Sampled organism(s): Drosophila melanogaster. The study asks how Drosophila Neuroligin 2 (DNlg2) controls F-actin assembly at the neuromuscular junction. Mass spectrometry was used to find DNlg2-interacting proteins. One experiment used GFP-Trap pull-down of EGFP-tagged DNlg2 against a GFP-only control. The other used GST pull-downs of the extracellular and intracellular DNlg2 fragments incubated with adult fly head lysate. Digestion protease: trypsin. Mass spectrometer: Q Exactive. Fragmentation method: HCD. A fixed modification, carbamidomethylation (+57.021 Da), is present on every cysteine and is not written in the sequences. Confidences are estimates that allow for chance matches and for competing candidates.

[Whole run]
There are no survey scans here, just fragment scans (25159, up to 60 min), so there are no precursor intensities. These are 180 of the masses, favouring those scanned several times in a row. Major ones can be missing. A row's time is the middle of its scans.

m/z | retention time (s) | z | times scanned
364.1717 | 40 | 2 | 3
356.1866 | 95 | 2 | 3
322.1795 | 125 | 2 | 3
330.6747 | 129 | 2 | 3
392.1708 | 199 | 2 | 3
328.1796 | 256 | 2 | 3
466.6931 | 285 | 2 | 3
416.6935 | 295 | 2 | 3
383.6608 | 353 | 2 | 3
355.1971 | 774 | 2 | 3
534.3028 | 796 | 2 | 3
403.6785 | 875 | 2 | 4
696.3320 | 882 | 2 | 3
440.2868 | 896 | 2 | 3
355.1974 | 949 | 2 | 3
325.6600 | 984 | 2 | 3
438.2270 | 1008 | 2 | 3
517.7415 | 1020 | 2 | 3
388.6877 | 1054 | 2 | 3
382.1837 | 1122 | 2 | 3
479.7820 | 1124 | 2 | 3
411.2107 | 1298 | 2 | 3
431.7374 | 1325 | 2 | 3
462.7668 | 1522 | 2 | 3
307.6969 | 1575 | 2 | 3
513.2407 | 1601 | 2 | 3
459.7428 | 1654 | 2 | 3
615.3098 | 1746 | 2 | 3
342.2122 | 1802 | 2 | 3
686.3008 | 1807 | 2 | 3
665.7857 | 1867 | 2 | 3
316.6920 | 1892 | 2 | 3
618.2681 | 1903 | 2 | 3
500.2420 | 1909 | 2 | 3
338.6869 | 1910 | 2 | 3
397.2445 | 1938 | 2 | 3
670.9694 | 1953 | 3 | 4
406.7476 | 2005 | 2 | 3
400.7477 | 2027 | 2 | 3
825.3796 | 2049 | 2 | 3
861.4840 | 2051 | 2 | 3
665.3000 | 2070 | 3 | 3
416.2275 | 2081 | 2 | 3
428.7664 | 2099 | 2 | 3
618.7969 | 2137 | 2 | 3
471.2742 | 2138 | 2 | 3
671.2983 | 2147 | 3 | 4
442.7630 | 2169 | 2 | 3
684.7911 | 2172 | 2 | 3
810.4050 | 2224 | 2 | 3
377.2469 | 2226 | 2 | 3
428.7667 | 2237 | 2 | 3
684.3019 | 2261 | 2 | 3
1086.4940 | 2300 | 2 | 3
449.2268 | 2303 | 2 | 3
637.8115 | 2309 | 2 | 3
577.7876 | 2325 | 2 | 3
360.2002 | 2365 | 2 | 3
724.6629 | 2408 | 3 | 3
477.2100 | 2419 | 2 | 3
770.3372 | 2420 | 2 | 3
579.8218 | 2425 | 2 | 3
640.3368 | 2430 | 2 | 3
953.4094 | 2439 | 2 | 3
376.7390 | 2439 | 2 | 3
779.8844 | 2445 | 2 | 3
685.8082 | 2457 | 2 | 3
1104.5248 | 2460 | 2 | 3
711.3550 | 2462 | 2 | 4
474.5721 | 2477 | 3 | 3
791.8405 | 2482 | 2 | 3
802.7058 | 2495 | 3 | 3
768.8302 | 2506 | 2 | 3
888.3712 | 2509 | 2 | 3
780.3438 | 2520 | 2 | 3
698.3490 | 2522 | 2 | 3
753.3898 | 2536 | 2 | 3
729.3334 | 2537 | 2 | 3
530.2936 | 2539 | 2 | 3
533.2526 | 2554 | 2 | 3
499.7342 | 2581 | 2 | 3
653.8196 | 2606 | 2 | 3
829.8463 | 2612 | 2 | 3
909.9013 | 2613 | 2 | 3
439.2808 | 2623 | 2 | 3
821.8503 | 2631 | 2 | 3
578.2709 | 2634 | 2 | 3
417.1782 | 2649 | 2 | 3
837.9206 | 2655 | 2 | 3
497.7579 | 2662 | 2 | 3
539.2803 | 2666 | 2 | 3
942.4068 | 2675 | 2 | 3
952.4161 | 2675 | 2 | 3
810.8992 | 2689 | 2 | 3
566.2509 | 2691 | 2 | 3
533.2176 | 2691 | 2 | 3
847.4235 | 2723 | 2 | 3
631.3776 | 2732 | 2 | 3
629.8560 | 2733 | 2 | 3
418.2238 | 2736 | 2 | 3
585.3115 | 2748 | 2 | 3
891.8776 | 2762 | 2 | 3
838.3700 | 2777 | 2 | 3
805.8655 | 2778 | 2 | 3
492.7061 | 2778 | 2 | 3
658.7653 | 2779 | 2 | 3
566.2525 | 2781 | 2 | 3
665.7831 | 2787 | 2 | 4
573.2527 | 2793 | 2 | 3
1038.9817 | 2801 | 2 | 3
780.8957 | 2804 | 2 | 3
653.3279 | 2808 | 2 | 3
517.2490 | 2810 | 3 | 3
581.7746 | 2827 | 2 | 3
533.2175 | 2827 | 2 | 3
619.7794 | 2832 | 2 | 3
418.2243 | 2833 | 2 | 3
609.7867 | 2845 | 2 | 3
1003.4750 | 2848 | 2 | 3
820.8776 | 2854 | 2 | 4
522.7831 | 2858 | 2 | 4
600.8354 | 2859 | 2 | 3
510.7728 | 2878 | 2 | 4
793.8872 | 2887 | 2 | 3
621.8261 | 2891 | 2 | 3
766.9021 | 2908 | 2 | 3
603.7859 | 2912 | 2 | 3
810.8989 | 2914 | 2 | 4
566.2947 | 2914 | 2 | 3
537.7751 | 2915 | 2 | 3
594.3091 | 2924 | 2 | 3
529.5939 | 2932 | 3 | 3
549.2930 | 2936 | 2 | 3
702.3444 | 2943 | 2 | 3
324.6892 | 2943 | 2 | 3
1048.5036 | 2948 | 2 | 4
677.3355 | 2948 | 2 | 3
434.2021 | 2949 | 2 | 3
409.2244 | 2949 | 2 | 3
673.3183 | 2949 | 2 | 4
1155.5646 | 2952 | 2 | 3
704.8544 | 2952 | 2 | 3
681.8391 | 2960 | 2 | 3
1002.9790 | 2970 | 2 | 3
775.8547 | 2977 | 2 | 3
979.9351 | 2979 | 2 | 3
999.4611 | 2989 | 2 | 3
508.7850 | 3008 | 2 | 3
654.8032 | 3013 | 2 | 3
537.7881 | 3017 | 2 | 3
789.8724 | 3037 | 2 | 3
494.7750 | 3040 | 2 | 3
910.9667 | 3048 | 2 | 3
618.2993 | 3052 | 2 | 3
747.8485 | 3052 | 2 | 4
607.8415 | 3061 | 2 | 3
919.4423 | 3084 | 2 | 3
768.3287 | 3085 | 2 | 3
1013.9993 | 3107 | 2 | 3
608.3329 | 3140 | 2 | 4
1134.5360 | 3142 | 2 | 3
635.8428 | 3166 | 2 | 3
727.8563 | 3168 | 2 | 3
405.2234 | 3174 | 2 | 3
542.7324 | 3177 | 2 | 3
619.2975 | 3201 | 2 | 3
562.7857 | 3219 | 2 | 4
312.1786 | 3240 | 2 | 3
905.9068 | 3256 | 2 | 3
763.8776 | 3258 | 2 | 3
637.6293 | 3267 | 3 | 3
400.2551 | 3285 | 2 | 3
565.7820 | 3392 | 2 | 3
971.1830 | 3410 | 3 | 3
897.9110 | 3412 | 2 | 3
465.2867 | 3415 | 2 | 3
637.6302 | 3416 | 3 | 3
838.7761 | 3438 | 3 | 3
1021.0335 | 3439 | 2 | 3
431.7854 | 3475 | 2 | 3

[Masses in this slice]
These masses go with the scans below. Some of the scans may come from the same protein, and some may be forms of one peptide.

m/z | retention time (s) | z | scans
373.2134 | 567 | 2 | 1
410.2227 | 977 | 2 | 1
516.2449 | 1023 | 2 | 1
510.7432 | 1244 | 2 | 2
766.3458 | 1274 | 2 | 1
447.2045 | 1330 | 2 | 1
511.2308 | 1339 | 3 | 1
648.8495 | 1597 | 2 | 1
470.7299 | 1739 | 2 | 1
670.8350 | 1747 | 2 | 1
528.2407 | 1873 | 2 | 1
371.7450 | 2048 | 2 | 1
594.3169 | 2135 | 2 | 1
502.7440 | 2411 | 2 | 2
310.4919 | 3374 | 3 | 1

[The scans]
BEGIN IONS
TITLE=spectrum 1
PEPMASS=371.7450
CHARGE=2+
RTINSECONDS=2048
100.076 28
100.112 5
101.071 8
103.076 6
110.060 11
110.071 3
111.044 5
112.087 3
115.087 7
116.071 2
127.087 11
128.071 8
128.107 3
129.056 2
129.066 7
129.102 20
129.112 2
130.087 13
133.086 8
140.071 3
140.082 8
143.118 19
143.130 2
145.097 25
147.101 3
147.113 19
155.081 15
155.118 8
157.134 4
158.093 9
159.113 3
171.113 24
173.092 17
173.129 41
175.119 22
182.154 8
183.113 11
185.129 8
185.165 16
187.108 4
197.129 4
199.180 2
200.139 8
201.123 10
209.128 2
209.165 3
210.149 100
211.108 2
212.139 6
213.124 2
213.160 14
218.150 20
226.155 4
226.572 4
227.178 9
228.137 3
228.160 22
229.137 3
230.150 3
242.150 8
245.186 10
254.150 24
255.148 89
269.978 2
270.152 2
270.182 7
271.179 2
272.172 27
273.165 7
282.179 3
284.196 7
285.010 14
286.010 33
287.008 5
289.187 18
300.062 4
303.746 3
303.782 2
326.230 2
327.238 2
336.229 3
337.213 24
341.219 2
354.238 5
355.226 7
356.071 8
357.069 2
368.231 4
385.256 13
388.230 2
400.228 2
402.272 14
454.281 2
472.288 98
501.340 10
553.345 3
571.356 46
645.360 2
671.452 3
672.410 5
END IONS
Explained peaks: 147.11: y1 +K, 218.15: y2 +A, 289.19: y3 +A, 402.27: y4 +L, 501.34: y5 +V, 671.45: y7 +GL, 336.23: y7^2, 129.07: b2 +AG, 242.15: b3 +L, 341.22: b4 +V, 129.10: y1-18, 130.09: y1-17, 200.14: y2-18, 201.12: y2-17, 271.18: y3-18, 101.07: a2
Candidate: AGLVLAAK (confidence 90%)
From: LD27185p (GstO2, Q7K206)

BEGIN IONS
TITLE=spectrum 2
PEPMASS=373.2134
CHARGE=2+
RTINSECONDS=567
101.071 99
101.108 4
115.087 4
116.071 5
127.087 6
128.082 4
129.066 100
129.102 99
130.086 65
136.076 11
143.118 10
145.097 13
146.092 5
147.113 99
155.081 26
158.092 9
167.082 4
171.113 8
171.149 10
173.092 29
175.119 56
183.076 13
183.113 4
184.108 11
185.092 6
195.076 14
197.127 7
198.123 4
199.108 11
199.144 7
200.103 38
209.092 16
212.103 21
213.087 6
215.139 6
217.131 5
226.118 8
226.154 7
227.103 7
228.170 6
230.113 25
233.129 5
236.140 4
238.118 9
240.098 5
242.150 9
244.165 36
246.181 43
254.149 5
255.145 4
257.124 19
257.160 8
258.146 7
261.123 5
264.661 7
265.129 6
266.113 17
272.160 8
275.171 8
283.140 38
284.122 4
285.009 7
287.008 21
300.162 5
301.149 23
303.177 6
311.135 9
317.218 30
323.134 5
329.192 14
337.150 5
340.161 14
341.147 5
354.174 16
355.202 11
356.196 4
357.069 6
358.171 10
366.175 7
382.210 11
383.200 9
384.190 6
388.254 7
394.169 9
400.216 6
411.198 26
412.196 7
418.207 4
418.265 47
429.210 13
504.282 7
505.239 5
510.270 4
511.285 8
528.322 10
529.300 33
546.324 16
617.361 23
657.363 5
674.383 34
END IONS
Explained peaks: 147.11: y1 +K, 246.18: y2 +V, 317.22: y3 +A, 418.27: y4 +T, 546.32: y5 +Q, 617.36: y6 +A, 674.38: y7 +G, 129.07: b2 +AG, 200.10: b3 +A, 429.21: b5 +QT, 129.10: y1-18, 130.09: y1-17, 228.17: y2-18, 529.30: y5-17, 264.66: y5-18^2, 311.14: b4-17, 411.20: b5-18, 101.07: a2, 143.12: internal-AV-28, 145.10: internal-TA-28, 155.08: internal-TA-18, 171.11: internal-AV, 173.09: internal-TA, 212.10: internal-QT-18, 230.11: internal-QT, 254.15: internal-TAV-18, 257.12: internal-GAQ, 272.16: internal-TAV, 283.14: internal-AQT-18, 301.15: internal-AQT, 358.17: internal-GAQT, 400.22: internal-QTAV, 101.11: imm K
Candidate: AGAQTAVK (confidence 99%)
From: NADH-ubiquinone oxidoreductase 75 kDa subunit, mitochondrial (ND-75, Q94511)

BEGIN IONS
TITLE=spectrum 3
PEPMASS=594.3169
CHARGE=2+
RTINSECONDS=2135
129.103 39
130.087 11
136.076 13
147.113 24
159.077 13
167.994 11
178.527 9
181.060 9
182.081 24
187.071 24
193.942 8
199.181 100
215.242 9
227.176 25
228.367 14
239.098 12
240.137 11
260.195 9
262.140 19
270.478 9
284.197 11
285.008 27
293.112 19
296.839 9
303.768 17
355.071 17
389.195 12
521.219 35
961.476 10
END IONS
Explained peaks: 147.11: y1 +K, 262.14: y2 +D, 521.22: y5 +SGD, 227.18: b2 +LI, 129.10: y1-18, 130.09: y1-17, 199.18: a2
Candidate: LILNNVSGDDK (confidence 90%)
From: Isoform B of Titin (sls, Q9I7U4-3) (or a close relative)

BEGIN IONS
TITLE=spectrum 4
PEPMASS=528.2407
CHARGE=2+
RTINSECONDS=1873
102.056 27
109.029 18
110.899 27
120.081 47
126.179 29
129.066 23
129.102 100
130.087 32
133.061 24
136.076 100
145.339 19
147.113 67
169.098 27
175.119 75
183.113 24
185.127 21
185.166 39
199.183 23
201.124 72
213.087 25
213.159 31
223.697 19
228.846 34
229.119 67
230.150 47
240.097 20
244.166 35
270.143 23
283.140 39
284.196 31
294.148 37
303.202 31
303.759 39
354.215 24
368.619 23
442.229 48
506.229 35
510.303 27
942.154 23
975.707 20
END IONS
Explained peaks: nothing assigned
Candidate: unidentified

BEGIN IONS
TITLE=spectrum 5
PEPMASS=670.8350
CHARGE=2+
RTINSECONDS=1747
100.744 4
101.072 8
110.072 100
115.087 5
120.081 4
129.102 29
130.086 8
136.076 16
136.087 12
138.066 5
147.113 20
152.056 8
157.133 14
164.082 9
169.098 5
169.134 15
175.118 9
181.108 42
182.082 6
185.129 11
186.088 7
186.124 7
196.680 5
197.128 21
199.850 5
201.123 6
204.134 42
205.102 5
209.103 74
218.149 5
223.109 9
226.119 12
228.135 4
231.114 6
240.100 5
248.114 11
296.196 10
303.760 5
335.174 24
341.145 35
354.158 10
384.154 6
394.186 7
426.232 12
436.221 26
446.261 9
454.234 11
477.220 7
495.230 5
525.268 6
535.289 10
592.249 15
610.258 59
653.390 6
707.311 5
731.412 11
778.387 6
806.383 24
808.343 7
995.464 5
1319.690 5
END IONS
Explained peaks: 147.11: y1 +K, 204.13: y2 +G, 335.17: y3 +M, 436.22: y4 +T, 535.29: y5 +V, 731.41: y7 +PV, 209.10: b2 +HA, 394.19: b5 +GGA, 495.23: b6 +T, 610.26: b7 +D, 707.31: b8 +P, 354.16: b8^2, 806.38: b9 +V, 129.10: y1-18, 130.09: y1-17, 186.12: y2-18, 248.11: b3-18, 477.22: b6-18, 592.25: b7-18, 181.11: a2, 778.39: a9, 169.13: internal-PV-28, 186.09: internal-AGG, 197.13: internal-PV, 201.12: internal-VT, 296.20: internal-PVV, 110.07: imm H
Candidate: HAGGATDPVVTMGK (confidence 99%)
From: hydroxyacylglutathione hydrolase (CG4365-RC, H1UUD4)

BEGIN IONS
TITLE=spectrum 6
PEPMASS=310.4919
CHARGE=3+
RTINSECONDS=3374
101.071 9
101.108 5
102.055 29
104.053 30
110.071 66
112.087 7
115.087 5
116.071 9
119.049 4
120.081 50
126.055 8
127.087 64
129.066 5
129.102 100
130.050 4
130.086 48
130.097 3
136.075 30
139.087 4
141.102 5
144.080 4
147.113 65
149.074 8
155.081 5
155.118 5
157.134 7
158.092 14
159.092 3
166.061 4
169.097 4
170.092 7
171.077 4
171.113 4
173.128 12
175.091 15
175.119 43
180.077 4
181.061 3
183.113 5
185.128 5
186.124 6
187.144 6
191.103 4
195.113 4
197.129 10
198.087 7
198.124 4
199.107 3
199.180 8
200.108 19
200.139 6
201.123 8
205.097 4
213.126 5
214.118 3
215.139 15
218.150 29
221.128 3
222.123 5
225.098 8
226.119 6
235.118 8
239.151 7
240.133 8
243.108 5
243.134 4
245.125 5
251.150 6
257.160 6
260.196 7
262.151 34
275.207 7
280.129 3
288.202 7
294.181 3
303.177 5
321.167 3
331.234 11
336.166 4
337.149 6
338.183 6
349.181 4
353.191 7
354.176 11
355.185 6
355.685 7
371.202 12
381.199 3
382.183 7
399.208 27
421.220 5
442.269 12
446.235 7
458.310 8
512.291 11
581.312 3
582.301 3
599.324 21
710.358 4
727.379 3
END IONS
Explained peaks: 175.12: y1 +R, 262.15: y2 +S, 399.21: y3 +H, 200.11: y3^2, 512.29: y4 +L, 599.32: y5 +S, 727.38: y6 +Q, 243.13: y6^3, 158.09: y1-17, 245.13: y2-17, 381.20: y3-18, 382.18: y3-17, 191.10: y3-18^2, 581.31: y5-18, 582.30: y5-17, 710.36: y6-17, 355.19: y6-18^2, 355.69: y6-17^2, 175.09: a2, 338.18: internal-SLH, 101.07: imm Q, 104.05: imm M, 110.07: imm H, 112.09: imm R-17
Candidate: AMQSLHSR (confidence 99%)
From: Small ribosomal subunit protein eS10B (RpS10b, Q9VWG3)

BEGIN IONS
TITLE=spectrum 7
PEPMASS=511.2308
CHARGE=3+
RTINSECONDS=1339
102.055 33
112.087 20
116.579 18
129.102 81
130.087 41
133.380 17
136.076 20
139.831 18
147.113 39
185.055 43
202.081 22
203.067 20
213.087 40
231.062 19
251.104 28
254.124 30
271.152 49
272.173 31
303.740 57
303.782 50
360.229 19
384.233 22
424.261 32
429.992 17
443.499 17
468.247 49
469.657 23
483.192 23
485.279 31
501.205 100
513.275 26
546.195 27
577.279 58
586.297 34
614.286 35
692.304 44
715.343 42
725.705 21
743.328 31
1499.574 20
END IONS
Explained peaks: 147.11: y1 +K, 360.23: y3 +NV, 577.28: y5 +GC, 692.30: y6 +D, 231.06: b2 +DD, 501.21: b4 +NR, 251.10: b4^2, 614.29: b5 +L, 743.33: b6 +E, 129.10: y1-18, 130.09: y1-17, 483.19: b4-18, 203.07: a2, 586.30: a5, 384.23: internal-NRL, 513.28: internal-NRLE, 102.06: imm E, 112.09: imm R-17
Candidate: DDNRLEPDGCNVK (confidence 99%)
From: Large ribosomal subunit protein uL16 (RpL10, O61231)

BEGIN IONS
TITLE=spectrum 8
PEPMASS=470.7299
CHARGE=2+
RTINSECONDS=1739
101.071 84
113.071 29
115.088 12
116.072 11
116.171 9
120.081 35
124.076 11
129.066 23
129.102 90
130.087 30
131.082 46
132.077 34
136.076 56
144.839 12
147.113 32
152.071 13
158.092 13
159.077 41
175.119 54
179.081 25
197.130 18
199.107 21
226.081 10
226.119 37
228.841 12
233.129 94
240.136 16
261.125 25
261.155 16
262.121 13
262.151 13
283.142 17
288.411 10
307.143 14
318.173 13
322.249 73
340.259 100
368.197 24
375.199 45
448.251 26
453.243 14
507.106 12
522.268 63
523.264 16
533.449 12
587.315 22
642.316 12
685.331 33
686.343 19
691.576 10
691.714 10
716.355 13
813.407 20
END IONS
Explained peaks: 147.11: y1 +K, 261.16: y2 +N, 375.20: y4 +GG, 522.27: y5 +F, 685.33: y6 +Y, 159.08: b2 +GT, 129.10: y1-18, 130.09: y1-17, 131.08: a2, 262.12: internal-FGG, 120.08: imm F, 136.08: imm Y
Candidate: GTPYFGGNK (confidence 99%)
From: LD27185p (GstO2, Q7K206)

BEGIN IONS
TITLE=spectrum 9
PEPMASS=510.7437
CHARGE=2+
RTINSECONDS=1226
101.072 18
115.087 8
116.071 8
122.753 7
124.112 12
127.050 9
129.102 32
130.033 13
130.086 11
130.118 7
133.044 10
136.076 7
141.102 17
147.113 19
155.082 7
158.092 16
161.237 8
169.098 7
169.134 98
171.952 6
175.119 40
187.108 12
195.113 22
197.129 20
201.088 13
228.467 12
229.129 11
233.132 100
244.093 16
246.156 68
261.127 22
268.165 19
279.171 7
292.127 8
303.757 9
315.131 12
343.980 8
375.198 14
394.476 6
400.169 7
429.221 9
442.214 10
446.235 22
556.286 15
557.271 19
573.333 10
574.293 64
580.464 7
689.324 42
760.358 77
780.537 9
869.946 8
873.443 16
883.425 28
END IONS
Explained peaks: 175.12: y1 +R, 246.16: y2 +A, 375.20: y3 +E, 446.24: y4 +A, 574.29: y5 +Q, 689.32: y6 +D, 760.36: y7 +A, 873.44: y8 +L, 261.13: b2 +M(ox)L, 158.09: y1-17, 229.13: y2-17, 556.29: y5-18, 557.27: y5-17, 197.13: b2-64, 268.17: b3-64, 233.13: a2, 201.09: internal-AE, 244.09: internal-DQ, 315.13: internal-ADQ, 101.07: imm Q
Candidate: M(ox)LADQAEAR (confidence 99%)
From: Large ribosomal subunit protein eL19 (RpL19, P36241)

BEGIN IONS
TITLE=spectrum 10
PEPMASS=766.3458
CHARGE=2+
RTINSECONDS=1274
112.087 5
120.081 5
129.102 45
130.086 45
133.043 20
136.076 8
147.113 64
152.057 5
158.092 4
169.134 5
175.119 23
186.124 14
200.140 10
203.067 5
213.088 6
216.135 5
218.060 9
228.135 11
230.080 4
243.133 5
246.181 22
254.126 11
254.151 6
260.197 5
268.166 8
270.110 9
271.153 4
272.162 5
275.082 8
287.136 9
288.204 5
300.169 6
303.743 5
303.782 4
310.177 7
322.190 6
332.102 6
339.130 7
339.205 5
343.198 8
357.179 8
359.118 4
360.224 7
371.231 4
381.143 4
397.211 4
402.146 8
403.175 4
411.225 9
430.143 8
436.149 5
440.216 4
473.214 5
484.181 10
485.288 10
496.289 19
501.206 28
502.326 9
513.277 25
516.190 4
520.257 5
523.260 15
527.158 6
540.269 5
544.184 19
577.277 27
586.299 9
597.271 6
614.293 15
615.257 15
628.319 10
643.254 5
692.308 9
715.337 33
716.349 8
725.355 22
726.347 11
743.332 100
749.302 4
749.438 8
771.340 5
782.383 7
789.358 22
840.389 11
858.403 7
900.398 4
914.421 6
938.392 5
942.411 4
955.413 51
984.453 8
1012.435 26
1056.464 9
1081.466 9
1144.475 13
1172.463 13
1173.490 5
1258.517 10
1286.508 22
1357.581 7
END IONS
The same neutral mass as scan 7, in a different charge state. The peaks in common include scan 7's b4, b5, b6, y1, y3, y5 and y6.
Explained peaks: 147.11: y1 +K, 246.18: y2 +V, 360.22: y3 +N, 520.26: y4 +C, 577.28: y5 +G, 692.31: y6 +D, 789.36: y7 +P, 501.21: b4, 614.29: b5 +L, 743.33: b6 +E, 840.39: b7 +P, 955.41: b8 +D, 1012.44: b9 +G, 1172.46: b10 +C, 1286.51: b11 +N, 129.10: y1-18, 130.09: y1-17, 343.20: y3-17, 771.34: y7-18, 484.18: b4-17, 938.39: b8-17, 203.07: a2, 473.21: a4, 586.30: a5, 715.34: a6, 1144.48: a10, 1258.52: a11, 213.09: internal-PD, 218.06: internal-GC, 243.13: internal-LE, 270.11: internal-PDG, 271.15: internal-NR, 275.08: internal-CN, 332.10: internal-GCN, 430.14: internal-PDGC, 496.29: internal-RLEP, 513.28: internal-NRLE, 544.18: internal-PDGCN, 643.25: internal-PDGCNV, 112.09: imm R-17, 133.04: imm C(cam)
Candidate: DDNRLEPDGCNVK (confidence 99%)
From: Large ribosomal subunit protein uL16 (RpL10, O61231)

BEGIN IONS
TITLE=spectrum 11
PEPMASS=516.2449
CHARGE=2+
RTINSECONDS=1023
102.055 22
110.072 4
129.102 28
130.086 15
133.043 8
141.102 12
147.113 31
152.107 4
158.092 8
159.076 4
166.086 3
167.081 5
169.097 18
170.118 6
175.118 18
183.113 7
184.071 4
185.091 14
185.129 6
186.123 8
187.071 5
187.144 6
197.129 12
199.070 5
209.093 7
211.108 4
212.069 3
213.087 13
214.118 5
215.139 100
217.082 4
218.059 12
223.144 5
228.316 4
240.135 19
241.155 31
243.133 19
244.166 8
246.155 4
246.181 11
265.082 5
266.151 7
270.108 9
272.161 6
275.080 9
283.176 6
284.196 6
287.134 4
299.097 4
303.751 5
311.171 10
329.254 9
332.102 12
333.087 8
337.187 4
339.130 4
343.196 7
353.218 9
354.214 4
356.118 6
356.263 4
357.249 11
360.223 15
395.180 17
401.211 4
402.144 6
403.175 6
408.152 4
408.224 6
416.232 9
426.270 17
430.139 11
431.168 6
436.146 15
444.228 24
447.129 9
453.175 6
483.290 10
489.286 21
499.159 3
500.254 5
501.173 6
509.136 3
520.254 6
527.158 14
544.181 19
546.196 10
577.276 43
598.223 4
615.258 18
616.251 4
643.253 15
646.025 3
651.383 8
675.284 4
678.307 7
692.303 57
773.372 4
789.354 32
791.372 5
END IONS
Against scan 7, the neutral mass is about 500.20 Da lighter. Recurring here: scan 7's y1, y3, y5 and y6. Moved by the same mass: scan 7's b6 to 243.13 (b2 here).
Explained peaks: 147.11: y1 +K, 246.18: y2 +V, 360.22: y3 +N, 520.25: y4 +C, 577.28: y5 +G, 692.30: y6 +D, 789.35: y7 +P, 395.18: y7^2, 243.13: b2 +LE, 129.10: y1-18, 130.09: y1-17, 343.20: y3-17, 215.14: a2, 270.11: internal-PDG, 332.10: internal-GCN, 333.09: internal-DGC, 430.14: internal-PDGC, 431.17: internal-GCNV, 447.13: internal-DGCN, 544.18: internal-PDGCN, 643.25: internal-PDGCNV, 102.06: imm E, 133.04: imm C(cam)
Candidate: LEPDGCNVK (confidence 99%)
From: Large ribosomal subunit protein uL16 (RpL10, O61231)

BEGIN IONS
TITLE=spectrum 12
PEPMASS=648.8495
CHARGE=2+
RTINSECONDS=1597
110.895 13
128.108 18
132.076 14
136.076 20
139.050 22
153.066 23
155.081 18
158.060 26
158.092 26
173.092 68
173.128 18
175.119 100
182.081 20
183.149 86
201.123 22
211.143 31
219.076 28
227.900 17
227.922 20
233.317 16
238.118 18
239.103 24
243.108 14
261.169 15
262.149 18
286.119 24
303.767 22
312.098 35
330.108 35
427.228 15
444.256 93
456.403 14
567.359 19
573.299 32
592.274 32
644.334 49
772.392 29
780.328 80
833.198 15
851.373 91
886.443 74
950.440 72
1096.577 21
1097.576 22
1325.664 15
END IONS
Explained peaks: 175.12: y1 +R, 444.26: y4 +PAT, 573.30: y5 +E, 644.33: y6 +A, 772.39: y7 +Q, 886.44: y8 +N, 1096.58: y10 +PL, 201.12: b2 +VT, 158.09: y1-17, 427.23: y4-17, 173.13: a2, 1097.58: y10 iso1
Candidate: VTPLNQAEPATR (confidence 99%)
From: Isoform B of Titin (sls, Q9I7U4-3) (or a close relative)

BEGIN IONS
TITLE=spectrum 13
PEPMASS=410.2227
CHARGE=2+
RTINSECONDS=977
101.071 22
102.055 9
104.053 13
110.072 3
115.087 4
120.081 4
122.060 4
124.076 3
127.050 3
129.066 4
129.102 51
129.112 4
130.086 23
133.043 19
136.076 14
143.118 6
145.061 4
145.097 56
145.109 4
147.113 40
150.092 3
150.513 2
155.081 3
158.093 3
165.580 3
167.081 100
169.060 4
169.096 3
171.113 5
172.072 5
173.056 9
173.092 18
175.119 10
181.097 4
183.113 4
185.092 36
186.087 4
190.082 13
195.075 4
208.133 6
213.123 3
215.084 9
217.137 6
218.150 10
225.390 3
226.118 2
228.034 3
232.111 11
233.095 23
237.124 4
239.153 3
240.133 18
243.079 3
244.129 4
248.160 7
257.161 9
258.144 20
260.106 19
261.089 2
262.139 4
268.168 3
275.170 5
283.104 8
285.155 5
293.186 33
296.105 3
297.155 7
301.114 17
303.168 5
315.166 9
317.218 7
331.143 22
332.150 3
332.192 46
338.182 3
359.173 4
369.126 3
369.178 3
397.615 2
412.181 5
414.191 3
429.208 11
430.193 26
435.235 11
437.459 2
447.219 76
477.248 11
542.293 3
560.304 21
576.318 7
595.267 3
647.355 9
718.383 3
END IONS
Explained peaks: 147.11: y1 +K, 218.15: y2 +A, 317.22: y3 +V, 477.25: y4 +C, 576.32: y5 +V, 647.36: y6 +A, 173.09: b2 +TA, 244.13: b3 +A, 129.10: y1-18, 130.09: y1-17, 155.08: b2-18, 226.12: b3-18, 145.10: a2, 133.04: imm C(cam)
Candidate: TAAVCVAK (confidence 99%)
From: AP complex subunit beta (AP-1-2beta, Q24253)

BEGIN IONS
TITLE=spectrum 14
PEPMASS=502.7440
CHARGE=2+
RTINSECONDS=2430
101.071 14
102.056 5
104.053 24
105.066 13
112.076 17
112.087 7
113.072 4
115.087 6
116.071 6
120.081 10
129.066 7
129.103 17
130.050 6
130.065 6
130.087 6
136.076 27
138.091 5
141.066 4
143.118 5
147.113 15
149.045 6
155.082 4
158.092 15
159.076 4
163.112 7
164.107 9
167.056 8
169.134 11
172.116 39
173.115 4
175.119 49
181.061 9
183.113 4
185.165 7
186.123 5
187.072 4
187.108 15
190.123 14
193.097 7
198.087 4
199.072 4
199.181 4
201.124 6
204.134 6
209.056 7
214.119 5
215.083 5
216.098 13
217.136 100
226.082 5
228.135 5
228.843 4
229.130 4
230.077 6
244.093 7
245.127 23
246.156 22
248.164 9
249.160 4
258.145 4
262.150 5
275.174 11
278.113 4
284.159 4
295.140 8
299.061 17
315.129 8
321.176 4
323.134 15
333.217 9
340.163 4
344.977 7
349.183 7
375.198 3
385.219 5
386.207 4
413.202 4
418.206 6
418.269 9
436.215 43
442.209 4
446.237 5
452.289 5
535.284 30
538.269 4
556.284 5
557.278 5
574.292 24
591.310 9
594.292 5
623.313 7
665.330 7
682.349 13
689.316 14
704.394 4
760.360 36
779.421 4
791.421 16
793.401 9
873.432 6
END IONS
Compared with scan 9, the neutral mass is about 16.00 Da lighter. The peaks in common include scan 9's y1, y2, y3, y4, y5, y6, y7 and y8. Shifted by that mass: scan 9's b2 to 245.13.
Explained peaks: 175.12: y1 +R, 246.16: y2 +A, 375.20: y3 +E, 446.24: y4 +A, 574.29: y5 +Q, 689.32: y6 +D, 760.36: y7 +A, 873.43: y8 +L, 245.13: b2 +ML, 158.09: y1-17, 229.13: y2-17, 556.28: y5-18, 557.28: y5-17, 217.14: a2, 315.13: internal-ADQ, 101.07: imm Q, 102.06: imm E, 104.05: imm M, 112.09: imm R-17
Candidate: MLADQAEAR (confidence 99%)
From: Large ribosomal subunit protein eL19 (RpL19, P36241)

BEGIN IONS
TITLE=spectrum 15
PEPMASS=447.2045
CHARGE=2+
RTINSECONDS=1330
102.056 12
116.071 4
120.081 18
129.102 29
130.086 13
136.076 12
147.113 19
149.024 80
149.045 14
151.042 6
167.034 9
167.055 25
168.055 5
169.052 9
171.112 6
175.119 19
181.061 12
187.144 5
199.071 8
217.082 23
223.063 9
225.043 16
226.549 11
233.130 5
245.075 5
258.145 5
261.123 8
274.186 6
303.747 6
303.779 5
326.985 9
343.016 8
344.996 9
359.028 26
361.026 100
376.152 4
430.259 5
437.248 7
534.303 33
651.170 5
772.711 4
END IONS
Explained peaks: 175.12: y1 +R, 274.19: y2 +V, 437.25: y3 +Y, 534.30: y4 +P, 245.08: b2 +DE, 217.08: a2, 102.06: imm E, 136.08: imm Y
Candidate: DEDPYVR (confidence 85%) / another sequence or form (confidence 15%)
From: AP complex subunit beta (AP-1-2beta, Q24253)

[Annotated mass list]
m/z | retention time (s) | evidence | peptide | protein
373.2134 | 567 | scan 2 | AGAQTAVK | ND-75
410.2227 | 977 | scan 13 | TAAVCVAK | AP-1-2beta
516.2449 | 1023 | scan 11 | LEPDGCNVK | RpL10
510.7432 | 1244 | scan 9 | M(ox)LADQAEAR | RpL19
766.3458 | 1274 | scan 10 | DDNRLEPDGCNVK | RpL10
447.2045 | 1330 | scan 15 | DEDPYVR | AP-1-2beta
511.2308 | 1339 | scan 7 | DDNRLEPDGCNVK | RpL10
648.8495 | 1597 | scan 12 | VTPLNQAEPATR | sls (or a close relative)
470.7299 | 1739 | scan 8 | GTPYFGGNK | GstO2
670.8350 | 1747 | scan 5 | HAGGATDPVVTMGK | hydroxyacylglutathione hydrolase (H1UUD4)
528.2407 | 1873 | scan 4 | not assigned | -
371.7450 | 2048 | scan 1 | AGLVLAAK | GstO2
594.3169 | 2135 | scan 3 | LILNNVSGDDK | sls (or a close relative)
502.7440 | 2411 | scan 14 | MLADQAEAR | RpL19
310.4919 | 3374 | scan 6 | AMQSLHSR | RpS10b

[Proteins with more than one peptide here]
- Scans 1 and 8: 2 peptides of LD27185p (GstO2, Q7K206). These scans cover residues 54-61 and 179-187 of its 267 residues.
- Scans 3 and 12: 2 peptides of Isoform B of Titin (sls, Q9I7U4-3). These scans cover residues 621-632 and 705-715 of its 17970 residues. Each could also come from a close relative.
- Scans 7, 10 and 11: 2 peptides of Large ribosomal subunit protein uL16 (RpL10, O61231). These scans cover residues 186-198 of its 218 residues.
- Scans 13 and 15: 2 peptides of AP complex subunit beta (AP-1-2beta, Q24253). These scans cover residues 132-138 and 140-147 of its 921 residues.